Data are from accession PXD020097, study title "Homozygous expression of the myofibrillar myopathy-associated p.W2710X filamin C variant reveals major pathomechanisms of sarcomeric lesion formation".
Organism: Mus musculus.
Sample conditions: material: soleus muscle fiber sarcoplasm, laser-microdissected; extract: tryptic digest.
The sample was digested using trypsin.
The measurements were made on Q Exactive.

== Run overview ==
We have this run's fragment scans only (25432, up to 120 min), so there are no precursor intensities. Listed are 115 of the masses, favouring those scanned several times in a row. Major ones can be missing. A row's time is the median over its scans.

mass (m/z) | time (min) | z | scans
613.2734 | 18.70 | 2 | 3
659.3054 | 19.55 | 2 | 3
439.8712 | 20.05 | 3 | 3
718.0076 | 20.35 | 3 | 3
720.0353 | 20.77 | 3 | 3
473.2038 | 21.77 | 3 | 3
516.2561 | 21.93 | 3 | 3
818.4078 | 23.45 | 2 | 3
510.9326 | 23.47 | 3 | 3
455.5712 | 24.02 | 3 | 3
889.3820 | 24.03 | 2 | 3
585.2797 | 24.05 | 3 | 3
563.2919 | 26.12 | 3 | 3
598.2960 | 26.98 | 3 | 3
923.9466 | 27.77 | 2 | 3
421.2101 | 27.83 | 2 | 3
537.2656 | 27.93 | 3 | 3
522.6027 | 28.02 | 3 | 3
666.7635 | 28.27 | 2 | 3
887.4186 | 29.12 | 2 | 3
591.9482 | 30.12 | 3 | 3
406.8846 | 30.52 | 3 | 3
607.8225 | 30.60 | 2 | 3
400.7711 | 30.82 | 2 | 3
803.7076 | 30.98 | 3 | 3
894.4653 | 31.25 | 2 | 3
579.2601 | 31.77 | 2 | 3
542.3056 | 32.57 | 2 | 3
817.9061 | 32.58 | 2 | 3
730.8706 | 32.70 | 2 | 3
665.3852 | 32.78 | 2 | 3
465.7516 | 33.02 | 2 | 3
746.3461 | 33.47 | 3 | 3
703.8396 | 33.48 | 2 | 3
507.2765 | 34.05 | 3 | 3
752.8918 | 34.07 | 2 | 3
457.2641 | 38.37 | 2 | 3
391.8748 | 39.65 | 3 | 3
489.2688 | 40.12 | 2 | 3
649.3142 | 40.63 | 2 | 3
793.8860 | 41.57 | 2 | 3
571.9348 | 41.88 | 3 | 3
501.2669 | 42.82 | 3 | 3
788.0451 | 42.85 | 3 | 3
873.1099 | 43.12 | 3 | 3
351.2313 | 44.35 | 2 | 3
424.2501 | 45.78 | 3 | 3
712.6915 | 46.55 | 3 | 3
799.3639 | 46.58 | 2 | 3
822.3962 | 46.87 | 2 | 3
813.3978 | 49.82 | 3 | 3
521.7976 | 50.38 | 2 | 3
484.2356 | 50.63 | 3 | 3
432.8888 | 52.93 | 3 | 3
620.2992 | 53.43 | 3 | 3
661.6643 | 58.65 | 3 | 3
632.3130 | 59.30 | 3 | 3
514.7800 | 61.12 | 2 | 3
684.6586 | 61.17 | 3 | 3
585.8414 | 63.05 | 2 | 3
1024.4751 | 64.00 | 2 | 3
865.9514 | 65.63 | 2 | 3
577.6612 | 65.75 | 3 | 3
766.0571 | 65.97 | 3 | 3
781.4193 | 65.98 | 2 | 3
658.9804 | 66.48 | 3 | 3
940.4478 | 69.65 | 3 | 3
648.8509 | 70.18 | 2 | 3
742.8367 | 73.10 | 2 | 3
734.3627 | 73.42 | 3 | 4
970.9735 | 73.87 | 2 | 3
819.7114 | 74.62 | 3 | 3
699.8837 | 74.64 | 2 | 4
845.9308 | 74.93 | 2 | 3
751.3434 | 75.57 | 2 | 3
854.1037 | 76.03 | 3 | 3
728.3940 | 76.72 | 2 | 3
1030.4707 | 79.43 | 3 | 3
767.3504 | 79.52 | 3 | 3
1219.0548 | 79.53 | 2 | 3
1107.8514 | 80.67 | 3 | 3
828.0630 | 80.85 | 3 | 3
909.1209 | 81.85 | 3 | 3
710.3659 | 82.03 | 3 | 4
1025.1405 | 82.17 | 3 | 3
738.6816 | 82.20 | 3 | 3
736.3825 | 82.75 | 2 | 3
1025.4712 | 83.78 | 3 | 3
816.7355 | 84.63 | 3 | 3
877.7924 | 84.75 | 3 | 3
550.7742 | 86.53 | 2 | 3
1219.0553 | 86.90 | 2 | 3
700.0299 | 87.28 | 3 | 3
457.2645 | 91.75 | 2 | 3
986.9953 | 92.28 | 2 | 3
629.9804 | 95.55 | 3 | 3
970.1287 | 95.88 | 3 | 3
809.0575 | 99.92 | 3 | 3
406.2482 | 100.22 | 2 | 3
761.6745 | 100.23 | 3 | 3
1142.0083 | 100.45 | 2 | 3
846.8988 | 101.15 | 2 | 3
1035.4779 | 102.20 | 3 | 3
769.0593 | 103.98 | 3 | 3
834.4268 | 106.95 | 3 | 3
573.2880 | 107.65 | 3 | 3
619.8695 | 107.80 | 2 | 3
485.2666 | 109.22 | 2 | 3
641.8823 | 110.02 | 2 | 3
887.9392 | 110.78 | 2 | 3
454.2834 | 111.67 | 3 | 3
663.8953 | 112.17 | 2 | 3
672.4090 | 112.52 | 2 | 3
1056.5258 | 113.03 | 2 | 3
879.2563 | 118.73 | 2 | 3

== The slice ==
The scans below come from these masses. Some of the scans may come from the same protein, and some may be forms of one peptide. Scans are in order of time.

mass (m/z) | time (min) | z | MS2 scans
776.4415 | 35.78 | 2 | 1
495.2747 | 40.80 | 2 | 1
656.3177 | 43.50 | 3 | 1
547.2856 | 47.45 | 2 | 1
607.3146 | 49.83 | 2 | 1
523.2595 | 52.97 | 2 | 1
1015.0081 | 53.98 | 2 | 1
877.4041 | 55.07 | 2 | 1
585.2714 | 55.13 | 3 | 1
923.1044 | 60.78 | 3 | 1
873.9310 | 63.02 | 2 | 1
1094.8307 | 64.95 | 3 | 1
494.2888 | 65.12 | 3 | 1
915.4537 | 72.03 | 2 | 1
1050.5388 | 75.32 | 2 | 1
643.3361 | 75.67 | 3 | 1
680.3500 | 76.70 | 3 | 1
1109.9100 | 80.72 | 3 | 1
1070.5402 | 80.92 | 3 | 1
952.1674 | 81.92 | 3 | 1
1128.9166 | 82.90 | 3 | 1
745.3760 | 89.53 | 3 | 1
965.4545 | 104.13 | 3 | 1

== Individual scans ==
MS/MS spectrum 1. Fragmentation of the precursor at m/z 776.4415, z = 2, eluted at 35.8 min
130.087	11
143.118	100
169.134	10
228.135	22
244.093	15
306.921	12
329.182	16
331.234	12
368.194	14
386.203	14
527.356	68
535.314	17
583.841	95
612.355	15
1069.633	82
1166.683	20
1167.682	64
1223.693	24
Assignments: {"331.23": "y3", "527.36": "y5", "1069.63": "y10", "535.31": "y10++", "1166.68": "y11", "583.84": "y11++", "1223.69": "y12", "612.36": "y12++", "228.14": "b2", "329.18": "b3", "386.20": "b4", "130.09": "y1-NH3", "368.19": "b4-H2O", "143.12": "a1"}
Plausible peptides: {"(+57.02)-IGTGPPTESKPVIAK": 0.40, "another sequence or form": 0.60}
Source protein: Titin (Ttn, A2ASS6), if the peptide is right

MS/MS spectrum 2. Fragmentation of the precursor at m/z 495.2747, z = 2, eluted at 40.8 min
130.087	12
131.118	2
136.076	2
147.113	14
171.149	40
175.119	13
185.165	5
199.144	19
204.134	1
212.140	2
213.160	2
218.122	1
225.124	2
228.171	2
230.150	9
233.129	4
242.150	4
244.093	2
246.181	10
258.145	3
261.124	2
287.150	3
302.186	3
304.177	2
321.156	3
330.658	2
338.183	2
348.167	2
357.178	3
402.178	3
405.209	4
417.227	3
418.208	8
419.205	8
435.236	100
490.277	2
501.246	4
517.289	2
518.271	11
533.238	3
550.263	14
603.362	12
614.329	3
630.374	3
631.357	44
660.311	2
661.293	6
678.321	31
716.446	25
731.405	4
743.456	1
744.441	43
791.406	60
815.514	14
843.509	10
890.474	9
Assignments: {"175.12": "y1", "338.18": "y2", "435.24": "y3", "550.26": "y4", "678.32": "y5", "791.41": "y6", "890.47": "y7", "199.14": "b2", "321.16": "y2-NH3", "417.23": "y3-H2O", "418.21": "y3-NH3", "533.24": "y4-NH3", "660.31": "y5-H2O", "661.29": "y5-NH3", "330.66": "y5-H2O++", "171.15": "a2", "185.17": "int. VI-CO", "213.16": "int. VI", "233.13": "int. PY-CO", "242.15": "int. IQ", "244.09": "int. QD", "261.12": "int. PY", "357.18": "int. IQD", "136.08": "Y immonium"}
Plausible peptides: {"VVIQDPYR": 0.99}
Source protein: Titin (Ttn, A2ASS6)

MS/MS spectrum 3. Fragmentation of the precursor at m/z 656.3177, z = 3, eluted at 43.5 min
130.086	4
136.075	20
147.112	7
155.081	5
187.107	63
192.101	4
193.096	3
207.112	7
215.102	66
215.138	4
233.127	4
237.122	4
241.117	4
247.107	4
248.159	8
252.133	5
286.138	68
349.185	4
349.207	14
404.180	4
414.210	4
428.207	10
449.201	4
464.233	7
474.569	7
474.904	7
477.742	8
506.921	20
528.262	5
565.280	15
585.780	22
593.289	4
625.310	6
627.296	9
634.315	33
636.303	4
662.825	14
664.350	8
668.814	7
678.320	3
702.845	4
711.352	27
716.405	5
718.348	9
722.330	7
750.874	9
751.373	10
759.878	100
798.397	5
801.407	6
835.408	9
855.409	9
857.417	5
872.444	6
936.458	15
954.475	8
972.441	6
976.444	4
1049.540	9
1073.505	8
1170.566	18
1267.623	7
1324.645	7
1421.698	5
Assignments: {"147.11": "y1", "248.16": "y2", "349.21": "y3", "464.23": "y4", "565.28": "y5", "664.35": "y6", "801.41": "y7", "872.44": "y8", "1170.57": "y11", "1267.62": "y12", "634.32": "y12++", "1324.65": "y13", "662.83": "y13++", "1421.70": "y14", "711.35": "y14++", "759.88": "y15++", "215.10": "b2", "286.14": "b3", "449.20": "b4", "130.09": "y1-NH3", "855.41": "y8-NH3", "428.21": "y8-NH3++", "528.26": "y10-H2O++", "702.85": "y14-NH3++", "750.87": "y15-H2O++", "187.11": "a2", "155.08": "int. PG", "252.13": "int. PPG", "349.19": "int. PPGP", "136.08": "Y immonium", "751.37": "y15-H2O++ isotope"}
Plausible peptides: {"DVAYPPGPPSNAHVTDTTK": 0.90}
Source protein: Titin (Ttn, A2ASS6)

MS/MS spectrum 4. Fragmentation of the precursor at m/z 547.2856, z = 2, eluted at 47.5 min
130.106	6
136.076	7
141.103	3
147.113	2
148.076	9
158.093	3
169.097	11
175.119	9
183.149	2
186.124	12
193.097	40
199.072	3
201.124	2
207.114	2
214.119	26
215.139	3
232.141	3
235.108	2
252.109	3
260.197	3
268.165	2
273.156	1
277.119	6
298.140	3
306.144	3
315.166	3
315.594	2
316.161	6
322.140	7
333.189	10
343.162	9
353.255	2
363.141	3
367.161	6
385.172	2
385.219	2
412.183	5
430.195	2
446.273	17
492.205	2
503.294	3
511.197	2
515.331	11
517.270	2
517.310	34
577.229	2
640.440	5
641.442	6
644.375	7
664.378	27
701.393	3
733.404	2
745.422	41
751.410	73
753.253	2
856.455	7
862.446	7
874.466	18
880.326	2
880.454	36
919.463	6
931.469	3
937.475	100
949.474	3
Assignments: {"175.12": "y1", "232.14": "y2", "333.19": "y3", "446.27": "y4", "517.31": "y5", "664.38": "y6", "751.41": "y7", "880.45": "y8", "937.48": "y9", "214.12": "b2", "343.16": "b3", "430.20": "b4", "158.09": "y1-NH3", "316.16": "y3-NH3", "733.40": "y7-H2O", "412.18": "b4-H2O", "186.12": "a2", "315.17": "a3", "207.11": "int. SF-CO", "215.14": "int. LT", "235.11": "int. SF", "306.14": "int. SFA"}
Plausible peptides: {"(+57.02)-VGESFALTGR": 0.85, "another sequence or form": 0.15}
Source protein: Titin (Ttn, A2ASS6)

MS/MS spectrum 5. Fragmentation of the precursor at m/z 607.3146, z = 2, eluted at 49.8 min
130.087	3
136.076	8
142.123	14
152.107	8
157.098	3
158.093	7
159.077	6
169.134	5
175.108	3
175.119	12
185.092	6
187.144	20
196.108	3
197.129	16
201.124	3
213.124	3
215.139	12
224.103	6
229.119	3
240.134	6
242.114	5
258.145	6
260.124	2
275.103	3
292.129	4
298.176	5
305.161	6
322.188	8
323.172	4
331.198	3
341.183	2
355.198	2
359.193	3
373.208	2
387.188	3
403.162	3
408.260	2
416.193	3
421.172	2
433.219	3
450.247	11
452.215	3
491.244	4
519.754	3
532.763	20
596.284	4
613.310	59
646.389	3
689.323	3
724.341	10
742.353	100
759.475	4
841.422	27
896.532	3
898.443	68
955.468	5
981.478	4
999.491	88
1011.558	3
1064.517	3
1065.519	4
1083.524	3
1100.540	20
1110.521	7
Assignments: {"175.12": "y1", "322.19": "y2", "450.25": "y3", "613.31": "y4", "742.35": "y5", "841.42": "y6", "898.44": "y7", "999.49": "y8", "1100.54": "y9", "215.14": "b2", "373.21": "b4", "158.09": "y1-NH3", "305.16": "y2-NH3", "433.22": "y3-NH3", "596.28": "y4-NH3", "724.34": "y5-H2O", "981.48": "y8-H2O", "491.24": "y8-H2O++", "197.13": "b2-H2O", "298.18": "b3-H2O", "355.20": "b4-H2O", "187.14": "a2", "157.10": "int. GV", "159.08": "int. TG", "201.12": "int. VE-CO", "229.12": "int. VE", "240.13": "int. TGV-H2O", "242.11": "int. TTG-H2O", "258.15": "int. TGV", "260.12": "int. TTG", "292.13": "int. YQ", "359.19": "int. TTGV", "387.19": "int. TGVE", "403.16": "int. EYQ-H2O", "421.17": "int. EYQ", "136.08": "Y immonium"}
Plausible peptides: {"LTTGVEYQFR": 0.99}
Source protein: Titin (Ttn, A2ASS6)
Probably mixed in: NAYEESLDHLETLKR (3+), giving y5 646.39, y6 759.48, y7 896.53, y8 1011.56

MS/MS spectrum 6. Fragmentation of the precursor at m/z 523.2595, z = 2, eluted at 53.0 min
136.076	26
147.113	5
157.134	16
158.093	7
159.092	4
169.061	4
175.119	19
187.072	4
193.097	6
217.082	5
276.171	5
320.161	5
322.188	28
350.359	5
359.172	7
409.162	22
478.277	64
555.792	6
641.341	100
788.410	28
Assignments: {"175.12": "y1", "322.19": "y2", "478.28": "y3", "641.34": "y4", "788.41": "y5", "187.07": "b2", "158.09": "y1-NH3", "169.06": "b2-H2O", "320.16": "int. YK(+27.99)", "136.08": "Y immonium"}
Plausible peptides: {"EGAFYK(+27.99)FR": 0.90}
Source protein: Titin (Ttn, A2ASS6)

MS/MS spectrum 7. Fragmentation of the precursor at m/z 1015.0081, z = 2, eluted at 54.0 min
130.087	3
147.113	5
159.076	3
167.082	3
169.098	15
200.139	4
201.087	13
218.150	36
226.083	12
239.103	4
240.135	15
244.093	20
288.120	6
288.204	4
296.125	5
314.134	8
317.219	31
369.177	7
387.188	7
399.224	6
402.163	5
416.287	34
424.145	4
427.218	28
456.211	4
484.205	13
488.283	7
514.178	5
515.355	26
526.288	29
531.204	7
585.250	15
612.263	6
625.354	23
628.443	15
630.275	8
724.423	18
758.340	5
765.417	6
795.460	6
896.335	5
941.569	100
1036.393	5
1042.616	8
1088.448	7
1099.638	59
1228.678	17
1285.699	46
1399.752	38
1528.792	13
Assignments: {"147.11": "y1", "218.15": "y2", "317.22": "y3", "416.29": "y4", "515.36": "y5", "628.44": "y6", "941.57": "y9", "1042.62": "y10", "1099.64": "y11", "1228.68": "y12", "1285.70": "y13", "1399.75": "y14", "1528.79": "y15", "387.19": "b4", "630.28": "b6", "1088.45": "b11", "130.09": "y1-NH3", "200.14": "y2-H2O", "169.10": "b2-H2O", "240.14": "b3-H2O", "369.18": "b4-H2O", "484.21": "b5-NH3", "612.26": "b6-H2O", "159.08": "int. SA", "201.09": "int. AE", "226.08": "int. EN-H2O", "244.09": "int. EN", "288.12": "int. SAE", "296.13": "int. PSE-H2O", "314.13": "int. PSE", "402.16": "int. SAEN", "427.22": "int. PSEI", "526.29": "int. PSEIV", "625.35": "int. PSEIVV"}
Plausible peptides: {"VSAENENGEGTPSEIVVVAK": 0.99}
Source protein: Titin (Ttn, A2ASS6)

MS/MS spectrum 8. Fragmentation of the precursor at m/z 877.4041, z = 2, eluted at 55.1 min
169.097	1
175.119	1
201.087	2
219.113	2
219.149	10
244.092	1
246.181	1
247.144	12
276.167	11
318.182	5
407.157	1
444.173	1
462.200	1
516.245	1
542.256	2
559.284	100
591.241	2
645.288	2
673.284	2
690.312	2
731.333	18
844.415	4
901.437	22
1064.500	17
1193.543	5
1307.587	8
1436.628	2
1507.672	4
Assignments: {"175.12": "y1", "276.17": "y2", "559.28": "y5", "731.33": "y7", "844.42": "y8", "901.44": "y9", "1064.50": "y10", "1193.54": "y11", "1307.59": "y12", "1436.63": "y13", "1507.67": "y14", "247.14": "b2", "318.18": "b3", "690.31": "b6", "542.26": "y5-NH3", "645.29": "y12-H2O++", "673.28": "b6-NH3", "219.15": "a2", "201.09": "int. AE", "219.11": "int. FA", "244.09": "int. EN", "407.16": "int. NEY", "444.17": "int. AENE", "462.20": "int. FAEN"}
Plausible peptides: {"VFAENEYGIGDPGETR": 0.99}
Source protein: Titin (Ttn, A2ASS6)

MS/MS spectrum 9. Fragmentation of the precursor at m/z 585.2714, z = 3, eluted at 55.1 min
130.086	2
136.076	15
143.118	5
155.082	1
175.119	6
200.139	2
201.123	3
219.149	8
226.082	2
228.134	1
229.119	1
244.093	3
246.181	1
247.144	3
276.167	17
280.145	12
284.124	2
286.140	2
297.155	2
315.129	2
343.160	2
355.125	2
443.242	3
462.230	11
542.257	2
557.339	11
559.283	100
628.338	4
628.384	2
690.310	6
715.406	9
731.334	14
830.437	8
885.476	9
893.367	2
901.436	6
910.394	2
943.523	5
Same neutral mass as scan 8, at another charge and at about the same time. Recurring here: scan 8's b2, b6, y1, y2, y5, y7 and y9.
Assignments: {"175.12": "y1", "276.17": "y2", "462.23": "y4", "559.28": "y5", "280.15": "y5++", "731.33": "y7", "901.44": "y9", "247.14": "b2", "690.31": "b6", "910.39": "b8", "542.26": "y5-NH3", "893.37": "b8-NH3", "219.15": "a2", "155.08": "int. PG", "226.08": "int. EN-H2O", "228.13": "int. GIG", "244.09": "int. EN", "284.12": "int. PGE", "286.14": "int. IGD", "315.13": "int. AEN", "343.16": "int. GIGD", "136.08": "Y immonium"}
Plausible peptides: {"VFAENEYGIGDPGETR": 0.99}
Source protein: Titin (Ttn, A2ASS6)

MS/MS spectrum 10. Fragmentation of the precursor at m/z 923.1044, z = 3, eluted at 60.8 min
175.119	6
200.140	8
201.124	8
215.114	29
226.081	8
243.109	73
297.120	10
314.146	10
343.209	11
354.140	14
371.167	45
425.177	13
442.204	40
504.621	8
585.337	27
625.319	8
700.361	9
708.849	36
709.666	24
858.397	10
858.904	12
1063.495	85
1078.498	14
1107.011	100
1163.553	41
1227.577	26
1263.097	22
Assignments: {"175.12": "y1", "343.21": "y3", "585.34": "y5", "700.36": "y6", "708.85": "y12++", "858.40": "y15++", "1063.50": "y19++", "1107.01": "y20++", "1163.55": "y21++", "1227.58": "y23++", "1263.10": "y24++", "243.11": "b2", "314.15": "b3", "371.17": "b4", "442.20": "b5", "226.08": "b2-NH3", "297.12": "b3-NH3", "354.14": "b4-NH3", "425.18": "b5-NH3", "215.11": "a2", "201.12": "int. IS", "858.90": "y15++ isotope"}
Plausible peptides: {"(+57.02)-NAAGAISPPSEPSDAITC(+57.02)RDDLEAPR": 0.35, "another sequence or form": 0.65}
Source protein: Titin (Ttn, A2ASS6), if the peptide is right

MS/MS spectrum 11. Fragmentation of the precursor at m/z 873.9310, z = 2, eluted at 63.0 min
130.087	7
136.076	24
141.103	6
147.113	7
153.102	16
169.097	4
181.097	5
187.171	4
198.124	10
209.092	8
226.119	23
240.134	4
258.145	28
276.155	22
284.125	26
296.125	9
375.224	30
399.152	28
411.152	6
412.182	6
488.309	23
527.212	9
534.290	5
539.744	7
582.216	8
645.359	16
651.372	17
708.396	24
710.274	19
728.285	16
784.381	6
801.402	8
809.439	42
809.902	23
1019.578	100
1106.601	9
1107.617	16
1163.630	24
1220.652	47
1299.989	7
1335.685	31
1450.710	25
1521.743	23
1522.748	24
Assignments: {"147.11": "y1", "276.16": "y2", "375.22": "y3", "488.31": "y4", "651.37": "y5", "708.40": "y6", "809.44": "y7", "1019.58": "y9", "1106.60": "y10", "1163.63": "y11", "1220.65": "y12", "1335.69": "y13", "1450.71": "y14", "1521.74": "y15", "809.90": "y16++", "226.12": "b2", "412.18": "b4", "527.21": "b5", "728.29": "b8", "130.09": "y1-NH3", "258.15": "y2-H2O", "710.27": "b8-H2O", "198.12": "a2", "141.10": "int. PA-CO", "169.10": "int. PA", "284.13": "int. PAD", "399.15": "int. PADD", "645.36": "int. PITGYL", "136.08": "Y immonium", "1522.75": "y15 isotope"}
Plausible peptides: {"(+57.02)-APADDGGSPITGYLVEK": 0.80, "another sequence or form": 0.20}
Source protein: Titin (Ttn, A2ASS6), if the peptide is right

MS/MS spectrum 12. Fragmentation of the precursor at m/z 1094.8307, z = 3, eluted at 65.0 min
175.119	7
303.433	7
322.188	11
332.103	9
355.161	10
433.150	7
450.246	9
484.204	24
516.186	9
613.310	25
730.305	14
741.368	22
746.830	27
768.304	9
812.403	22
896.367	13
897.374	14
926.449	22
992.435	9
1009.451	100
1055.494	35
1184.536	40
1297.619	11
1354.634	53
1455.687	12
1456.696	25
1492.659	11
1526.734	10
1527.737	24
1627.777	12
Assignments: {"175.12": "y1", "322.19": "y2", "450.25": "y3", "613.31": "y4", "741.37": "y5", "812.40": "y6", "926.45": "y7", "1055.49": "y8", "1184.54": "y9", "1297.62": "y10", "1354.63": "y11", "1455.69": "y12", "1526.73": "y13", "1627.78": "y14", "332.10": "b2", "433.15": "b3", "768.30": "b6", "896.37": "b7", "1009.45": "b8", "1492.66": "b12", "746.83": "b12++", "516.19": "b4-H2O", "992.44": "b8-NH3", "355.16": "int. PQE", "484.20": "int. PQEE", "897.37": "b7 isotope"}
Plausible peptides: {"(+57.02)-C(+57.02)NTTPHQIPQEEYTATGLEENAQYQFR": 0.75, "another sequence or form": 0.25}
Source protein: Titin (Ttn, A2ASS6), if the peptide is right

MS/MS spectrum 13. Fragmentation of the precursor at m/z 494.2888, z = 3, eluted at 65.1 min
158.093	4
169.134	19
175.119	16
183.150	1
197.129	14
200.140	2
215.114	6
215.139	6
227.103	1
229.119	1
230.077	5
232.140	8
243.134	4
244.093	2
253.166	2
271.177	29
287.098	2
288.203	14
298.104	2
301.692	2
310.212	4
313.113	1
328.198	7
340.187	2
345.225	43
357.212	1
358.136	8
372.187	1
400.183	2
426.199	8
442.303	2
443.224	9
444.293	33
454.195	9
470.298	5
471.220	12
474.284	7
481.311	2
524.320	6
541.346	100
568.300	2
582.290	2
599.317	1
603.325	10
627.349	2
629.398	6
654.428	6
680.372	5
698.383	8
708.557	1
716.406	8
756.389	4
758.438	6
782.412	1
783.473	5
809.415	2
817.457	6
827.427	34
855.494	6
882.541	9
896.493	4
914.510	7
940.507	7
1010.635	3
Assignments: {"175.12": "y1", "232.14": "y2", "345.23": "y3", "444.29": "y4", "541.35": "y5", "271.18": "y5++", "654.43": "y6", "783.47": "y7", "882.54": "y8", "1010.64": "y9", "244.09": "b3", "358.14": "b4", "471.22": "b5", "599.32": "b6", "698.38": "b7", "827.43": "b8", "940.51": "b9", "158.09": "y1-NH3", "215.11": "y2-NH3", "328.20": "y3-NH3", "524.32": "y5-NH3", "454.20": "b5-NH3", "582.29": "b6-NH3", "680.37": "b7-H2O", "809.42": "b8-H2O", "443.22": "a5", "169.13": "int. PV-CO", "197.13": "int. PV", "215.14": "int. EI-CO", "229.12": "int. VE", "230.08": "int. DN", "243.13": "int. EI", "287.10": "int. GDN", "310.21": "int. IPV", "340.19": "int. EIP", "357.21": "int. KVE", "400.18": "int. GDNI", "470.30": "int. IKVE"}
Plausible peptides: {"AGDNIKVEIPVLGR": 0.99}
Source protein: Titin (Ttn, A2ASS6)

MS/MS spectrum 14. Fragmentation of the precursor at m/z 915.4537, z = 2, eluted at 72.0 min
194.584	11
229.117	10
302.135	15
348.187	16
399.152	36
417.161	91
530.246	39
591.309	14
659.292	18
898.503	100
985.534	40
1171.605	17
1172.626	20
Assignments: {"348.19": "y4", "591.31": "y6", "898.50": "y9", "985.53": "y10", "1171.61": "y11", "302.14": "b3", "417.16": "b4", "530.25": "b5", "659.29": "b6", "399.15": "b4-H2O", "229.12": "int. DL"}
Plausible peptides: {"(+27.99)-SSVDLEWSPPLKDGGSK": 0.85, "another sequence or form": 0.15}
Source protein: Titin (Ttn, A2ASS6)

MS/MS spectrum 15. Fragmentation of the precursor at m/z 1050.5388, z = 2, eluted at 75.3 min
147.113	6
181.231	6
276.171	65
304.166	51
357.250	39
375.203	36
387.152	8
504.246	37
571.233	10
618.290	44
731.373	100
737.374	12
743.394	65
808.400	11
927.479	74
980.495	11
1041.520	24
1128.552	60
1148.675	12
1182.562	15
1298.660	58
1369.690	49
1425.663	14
Assignments: {"147.11": "y1", "357.25": "y3", "743.39": "y7", "927.48": "y9", "1041.52": "y10", "1128.55": "y11", "1298.66": "y13", "1369.69": "y14", "304.17": "b2", "375.20": "b3", "504.25": "b4", "618.29": "b5", "731.37": "b6", "276.17": "a2", "387.15": "int. PSSD", "571.23": "int. PSPSSD"}
Plausible peptides: {"(+57.02)-VFAENLAGLSNPSPSSDPIK": 0.75, "another sequence or form": 0.25}
Source protein: Titin (Ttn, A2ASS6), if the peptide is right

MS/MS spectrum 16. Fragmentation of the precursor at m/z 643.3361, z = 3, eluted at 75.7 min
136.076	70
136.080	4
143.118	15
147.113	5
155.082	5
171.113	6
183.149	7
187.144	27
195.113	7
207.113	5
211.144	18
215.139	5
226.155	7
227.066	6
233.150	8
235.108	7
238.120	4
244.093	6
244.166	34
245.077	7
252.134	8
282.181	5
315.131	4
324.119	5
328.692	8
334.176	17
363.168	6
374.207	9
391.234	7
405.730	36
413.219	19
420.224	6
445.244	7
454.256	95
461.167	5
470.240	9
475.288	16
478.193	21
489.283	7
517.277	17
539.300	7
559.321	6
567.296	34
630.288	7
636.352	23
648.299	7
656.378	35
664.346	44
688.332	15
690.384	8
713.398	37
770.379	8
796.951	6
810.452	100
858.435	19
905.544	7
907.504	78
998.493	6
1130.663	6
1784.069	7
Assignments: {"147.11": "y1", "244.17": "y2", "391.23": "y3", "559.32": "y5", "656.38": "y6", "328.69": "y6++", "713.40": "y7", "810.45": "y8", "405.73": "y8++", "907.50": "y9", "454.26": "y9++", "171.11": "b2", "334.18": "b3", "648.30": "b6", "858.44": "b8", "226.16": "y2-H2O", "374.21": "y3-NH3", "445.24": "y4-NH3", "630.29": "b6-H2O", "143.12": "a2", "155.08": "int. PG", "183.15": "int. PL-CO", "195.11": "int. PP", "207.11": "int. YA-CO", "211.14": "int. PL", "235.11": "int. YA", "244.09": "int. QD", "252.13": "int. PPG", "315.13": "int. AQD", "363.17": "int. YAQ", "413.22": "int. PPAF", "420.22": "int. PGPPA", "478.19": "int. YAQD", "517.28": "int. PPGPPA", "567.30": "int. PGPPAF", "136.08": "Y immonium"}
Plausible peptides: {"AVYAQDPLYPPGPPAFPK": 0.99}
Source protein: Titin (Ttn, A2ASS6)

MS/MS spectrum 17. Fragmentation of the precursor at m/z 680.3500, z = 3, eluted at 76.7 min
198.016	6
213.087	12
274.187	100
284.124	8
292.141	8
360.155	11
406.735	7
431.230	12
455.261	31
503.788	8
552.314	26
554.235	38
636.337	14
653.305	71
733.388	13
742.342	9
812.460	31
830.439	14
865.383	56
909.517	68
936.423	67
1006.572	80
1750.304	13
Assignments: {"274.19": "y2", "812.46": "y7", "406.74": "y7++", "909.52": "y8", "455.26": "y8++", "1006.57": "y9", "503.79": "y9++", "552.31": "y10++", "292.14": "b2", "554.24": "b4", "653.31": "b5", "865.38": "b7", "936.42": "b8", "636.34": "y12-H2O++", "213.09": "int. PD", "284.12": "int. PDA", "360.16": "int. PFD"}
Plausible peptides: {"(+57.02)-HPFDVPDAPPPPNIVDVR": 0.60, "H(+57.02)PFDVPDAPPPPNIVDVR": 0.15, "another sequence or form": 0.25}
Source protein: Titin (Ttn, A2ASS6), if the peptide is right

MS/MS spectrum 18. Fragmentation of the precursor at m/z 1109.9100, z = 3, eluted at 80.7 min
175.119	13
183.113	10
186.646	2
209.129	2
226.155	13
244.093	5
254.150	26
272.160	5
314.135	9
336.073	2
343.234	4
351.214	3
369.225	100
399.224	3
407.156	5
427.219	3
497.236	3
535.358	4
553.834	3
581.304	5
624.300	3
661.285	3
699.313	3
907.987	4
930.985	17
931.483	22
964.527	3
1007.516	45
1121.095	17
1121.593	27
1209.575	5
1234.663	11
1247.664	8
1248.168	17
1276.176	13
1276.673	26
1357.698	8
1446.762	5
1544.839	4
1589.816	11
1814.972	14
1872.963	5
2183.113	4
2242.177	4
Assignments: {"175.12": "y1", "369.23": "y3", "581.30": "y5", "1007.52": "y9", "1209.58": "y11", "1589.82": "y15", "1814.97": "y17", "907.99": "y17++", "964.53": "y18++", "1121.10": "y21++", "1247.66": "y24++", "1276.18": "y25++", "1357.70": "y26++", "272.16": "b3", "351.21": "y3-H2O", "183.11": "b2-H2O", "254.15": "b3-H2O", "226.16": "int. PK", "244.09": "int. NE", "314.14": "int. PTD", "407.16": "int. NEY", "427.22": "int. PTDI", "535.36": "int. PKPVL", "1121.59": "y21++ isotope", "1248.17": "y24++ isotope", "1276.67": "y25++ isotope"}
Plausible peptides: {"VTAVNEYGPGVPTDIPKPVLASDPLSEPDPPR": 0.90}
Source protein: Titin (Ttn, A2ASS6)

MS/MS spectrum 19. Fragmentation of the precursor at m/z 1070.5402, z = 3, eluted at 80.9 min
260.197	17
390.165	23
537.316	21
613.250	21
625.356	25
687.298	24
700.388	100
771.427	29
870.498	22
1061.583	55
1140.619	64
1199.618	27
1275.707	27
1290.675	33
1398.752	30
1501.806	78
Assignments: {"260.20": "y2", "700.39": "y6", "771.43": "y7", "870.50": "y8", "1199.62": "y11", "1398.75": "y13", "1061.58": "y20++", "1140.62": "y22++", "1290.68": "y25++", "613.25": "b6-NH3", "625.36": "int. PSEIVV"}
Plausible peptides: {"VSAENENGEGTPSEIVVVAKDDVVAPDLDLK": 0.90}
Source protein: Titin (Ttn, A2ASS6)

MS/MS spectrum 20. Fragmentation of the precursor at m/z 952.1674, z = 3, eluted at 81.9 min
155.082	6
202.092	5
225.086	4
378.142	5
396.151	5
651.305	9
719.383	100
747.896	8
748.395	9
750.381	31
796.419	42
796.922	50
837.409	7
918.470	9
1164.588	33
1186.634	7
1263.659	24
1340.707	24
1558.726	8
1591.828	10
Assignments: {"1186.63": "y11", "1340.71": "y13", "719.38": "y14++", "747.90": "y15++", "1591.83": "y16", "796.42": "y16++", "396.15": "b3", "651.31": "b5", "750.38": "b6", "837.41": "b7", "1164.59": "b10", "1263.66": "b11", "378.14": "b3-H2O", "918.47": "b8-H2O", "155.08": "int. PG", "748.40": "y15++ isotope", "796.92": "y16++ isotope"}
Plausible peptides: {"EEHVK(+27.99)VSVLDVPGPPGPIEISNVSAEK": 0.40, "another sequence or form": 0.60}
Source protein: Titin (Ttn, A2ASS6), if the peptide is right

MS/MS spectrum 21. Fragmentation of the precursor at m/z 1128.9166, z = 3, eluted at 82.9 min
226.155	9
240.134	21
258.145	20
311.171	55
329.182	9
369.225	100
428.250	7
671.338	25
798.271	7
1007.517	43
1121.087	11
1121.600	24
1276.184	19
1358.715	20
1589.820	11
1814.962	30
Assignments: {"369.23": "y3", "1007.52": "y9", "1589.82": "y15", "1814.96": "y17", "1121.09": "y21++", "1276.18": "y25++", "258.15": "b2", "329.18": "b3", "428.25": "b4", "671.34": "b6", "240.13": "b2-H2O", "311.17": "b3-H2O", "226.16": "int. PK"}
Plausible peptides: {"(+57.02)-VTAVNEYGPGVPTDIPKPVLASDPLSEPDPPR": 0.40, "another sequence or form": 0.60}
Source protein: Titin (Ttn, A2ASS6), if the peptide is right

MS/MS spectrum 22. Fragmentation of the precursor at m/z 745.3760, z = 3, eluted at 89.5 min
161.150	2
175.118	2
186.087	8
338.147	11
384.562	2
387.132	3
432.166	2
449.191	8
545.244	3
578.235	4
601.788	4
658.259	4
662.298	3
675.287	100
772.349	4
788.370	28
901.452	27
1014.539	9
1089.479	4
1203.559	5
Assignments: {"175.12": "y1", "449.19": "y3", "578.24": "y4", "675.29": "y5", "338.15": "y5++", "788.37": "y6", "901.45": "y7", "1014.54": "y8", "186.09": "b2", "772.35": "b7", "432.17": "y3-NH3", "658.26": "y5-NH3", "1089.48": "b10-H2O", "1203.56": "b11-NH3", "387.13": "int. PEC(+57.02)"}
Plausible peptides: {"ANIENTESFTLLIIPEC(+57.02)NR": 0.99}
Source protein: Titin (Ttn, A2ASS6)

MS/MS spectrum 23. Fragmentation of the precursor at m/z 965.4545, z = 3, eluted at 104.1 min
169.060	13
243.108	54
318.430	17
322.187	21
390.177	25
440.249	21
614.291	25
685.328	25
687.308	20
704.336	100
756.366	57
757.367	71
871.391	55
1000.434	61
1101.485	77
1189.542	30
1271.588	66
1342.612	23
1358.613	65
Assignments: {"322.19": "y2", "614.29": "y4", "685.33": "y5", "756.37": "y6", "871.39": "y7", "1000.43": "y8", "1101.49": "y9", "1271.59": "y11", "1358.61": "y12", "243.11": "b2", "390.18": "b3", "704.34": "b6", "1189.54": "b10", "687.31": "b6-NH3"}
Plausible peptides: {"(+57.02)-ANFSNILENEFTVSGLTEDAAYEFR": 0.55, "another sequence or form": 0.45}
Source protein: Titin (Ttn, A2ASS6), if the peptide is right

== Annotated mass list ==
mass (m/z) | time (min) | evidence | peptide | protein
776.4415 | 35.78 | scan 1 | (+57.02)-IGTGPPTESKPVIAK (only a guess) | Ttn, if the peptide is right
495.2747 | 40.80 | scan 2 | VVIQDPYR | Ttn
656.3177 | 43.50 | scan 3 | DVAYPPGPPSNAHVTDTTK | Ttn
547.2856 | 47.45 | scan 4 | (+57.02)-VGESFALTGR | Ttn
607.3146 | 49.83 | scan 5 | LTTGVEYQFR | Ttn
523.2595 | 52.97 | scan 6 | EGAFYK(+27.99)FR | Ttn
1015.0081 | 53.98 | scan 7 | VSAENENGEGTPSEIVVVAK | Ttn
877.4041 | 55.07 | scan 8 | VFAENEYGIGDPGETR | Ttn
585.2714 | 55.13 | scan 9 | VFAENEYGIGDPGETR | Ttn
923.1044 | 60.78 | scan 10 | (+57.02)-NAAGAISPPSEPSDAITC(+57.02)RDDLEAPR (only a guess) | Ttn, if the peptide is right
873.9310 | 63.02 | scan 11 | (+57.02)-APADDGGSPITGYLVEK (uncertain) | Ttn, if the peptide is right
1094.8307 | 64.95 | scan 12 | (+57.02)-C(+57.02)NTTPHQIPQEEYTATGLEENAQYQFR (uncertain) | Ttn, if the peptide is right
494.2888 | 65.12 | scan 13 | AGDNIKVEIPVLGR | Ttn
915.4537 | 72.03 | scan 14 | (+27.99)-SSVDLEWSPPLKDGGSK | Ttn
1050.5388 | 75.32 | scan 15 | (+57.02)-VFAENLAGLSNPSPSSDPIK (uncertain) | Ttn, if the peptide is right
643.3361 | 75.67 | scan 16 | AVYAQDPLYPPGPPAFPK | Ttn
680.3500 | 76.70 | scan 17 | (+57.02)-HPFDVPDAPPPPNIVDVR (uncertain) | Ttn, if the peptide is right
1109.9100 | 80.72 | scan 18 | VTAVNEYGPGVPTDIPKPVLASDPLSEPDPPR | Ttn
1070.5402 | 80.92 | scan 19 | VSAENENGEGTPSEIVVVAKDDVVAPDLDLK | Ttn
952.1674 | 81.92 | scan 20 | EEHVK(+27.99)VSVLDVPGPPGPIEISNVSAEK (only a guess) | Ttn, if the peptide is right
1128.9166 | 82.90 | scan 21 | (+57.02)-VTAVNEYGPGVPTDIPKPVLASDPLSEPDPPR (only a guess) | Ttn, if the peptide is right
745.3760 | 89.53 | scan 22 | ANIENTESFTLLIIPEC(+57.02)NR | Ttn
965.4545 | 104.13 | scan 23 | (+57.02)-ANFSNILENEFTVSGLTEDAAYEFR (uncertain) | Ttn, if the peptide is right

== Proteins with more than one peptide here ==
- Scans 2, 3, 4, 5, 6, 7, 8, 9, 13, 14, 16, 18, 19 and 22: 13 peptides of Titin (Ttn, A2ASS6). These scans cover residues 17379-17386, 18224-18240, 18276-18283, 18621-18630, 20561-20592, 21368-21385, 21649-21664, 21744-21774, 22457-22475, 22610-22628, 22868-22881 and 23012-23021 of its 35213 residues. Scans 1, 10, 11, 12, 15, 17, 20, 21 and 23 may belong here too.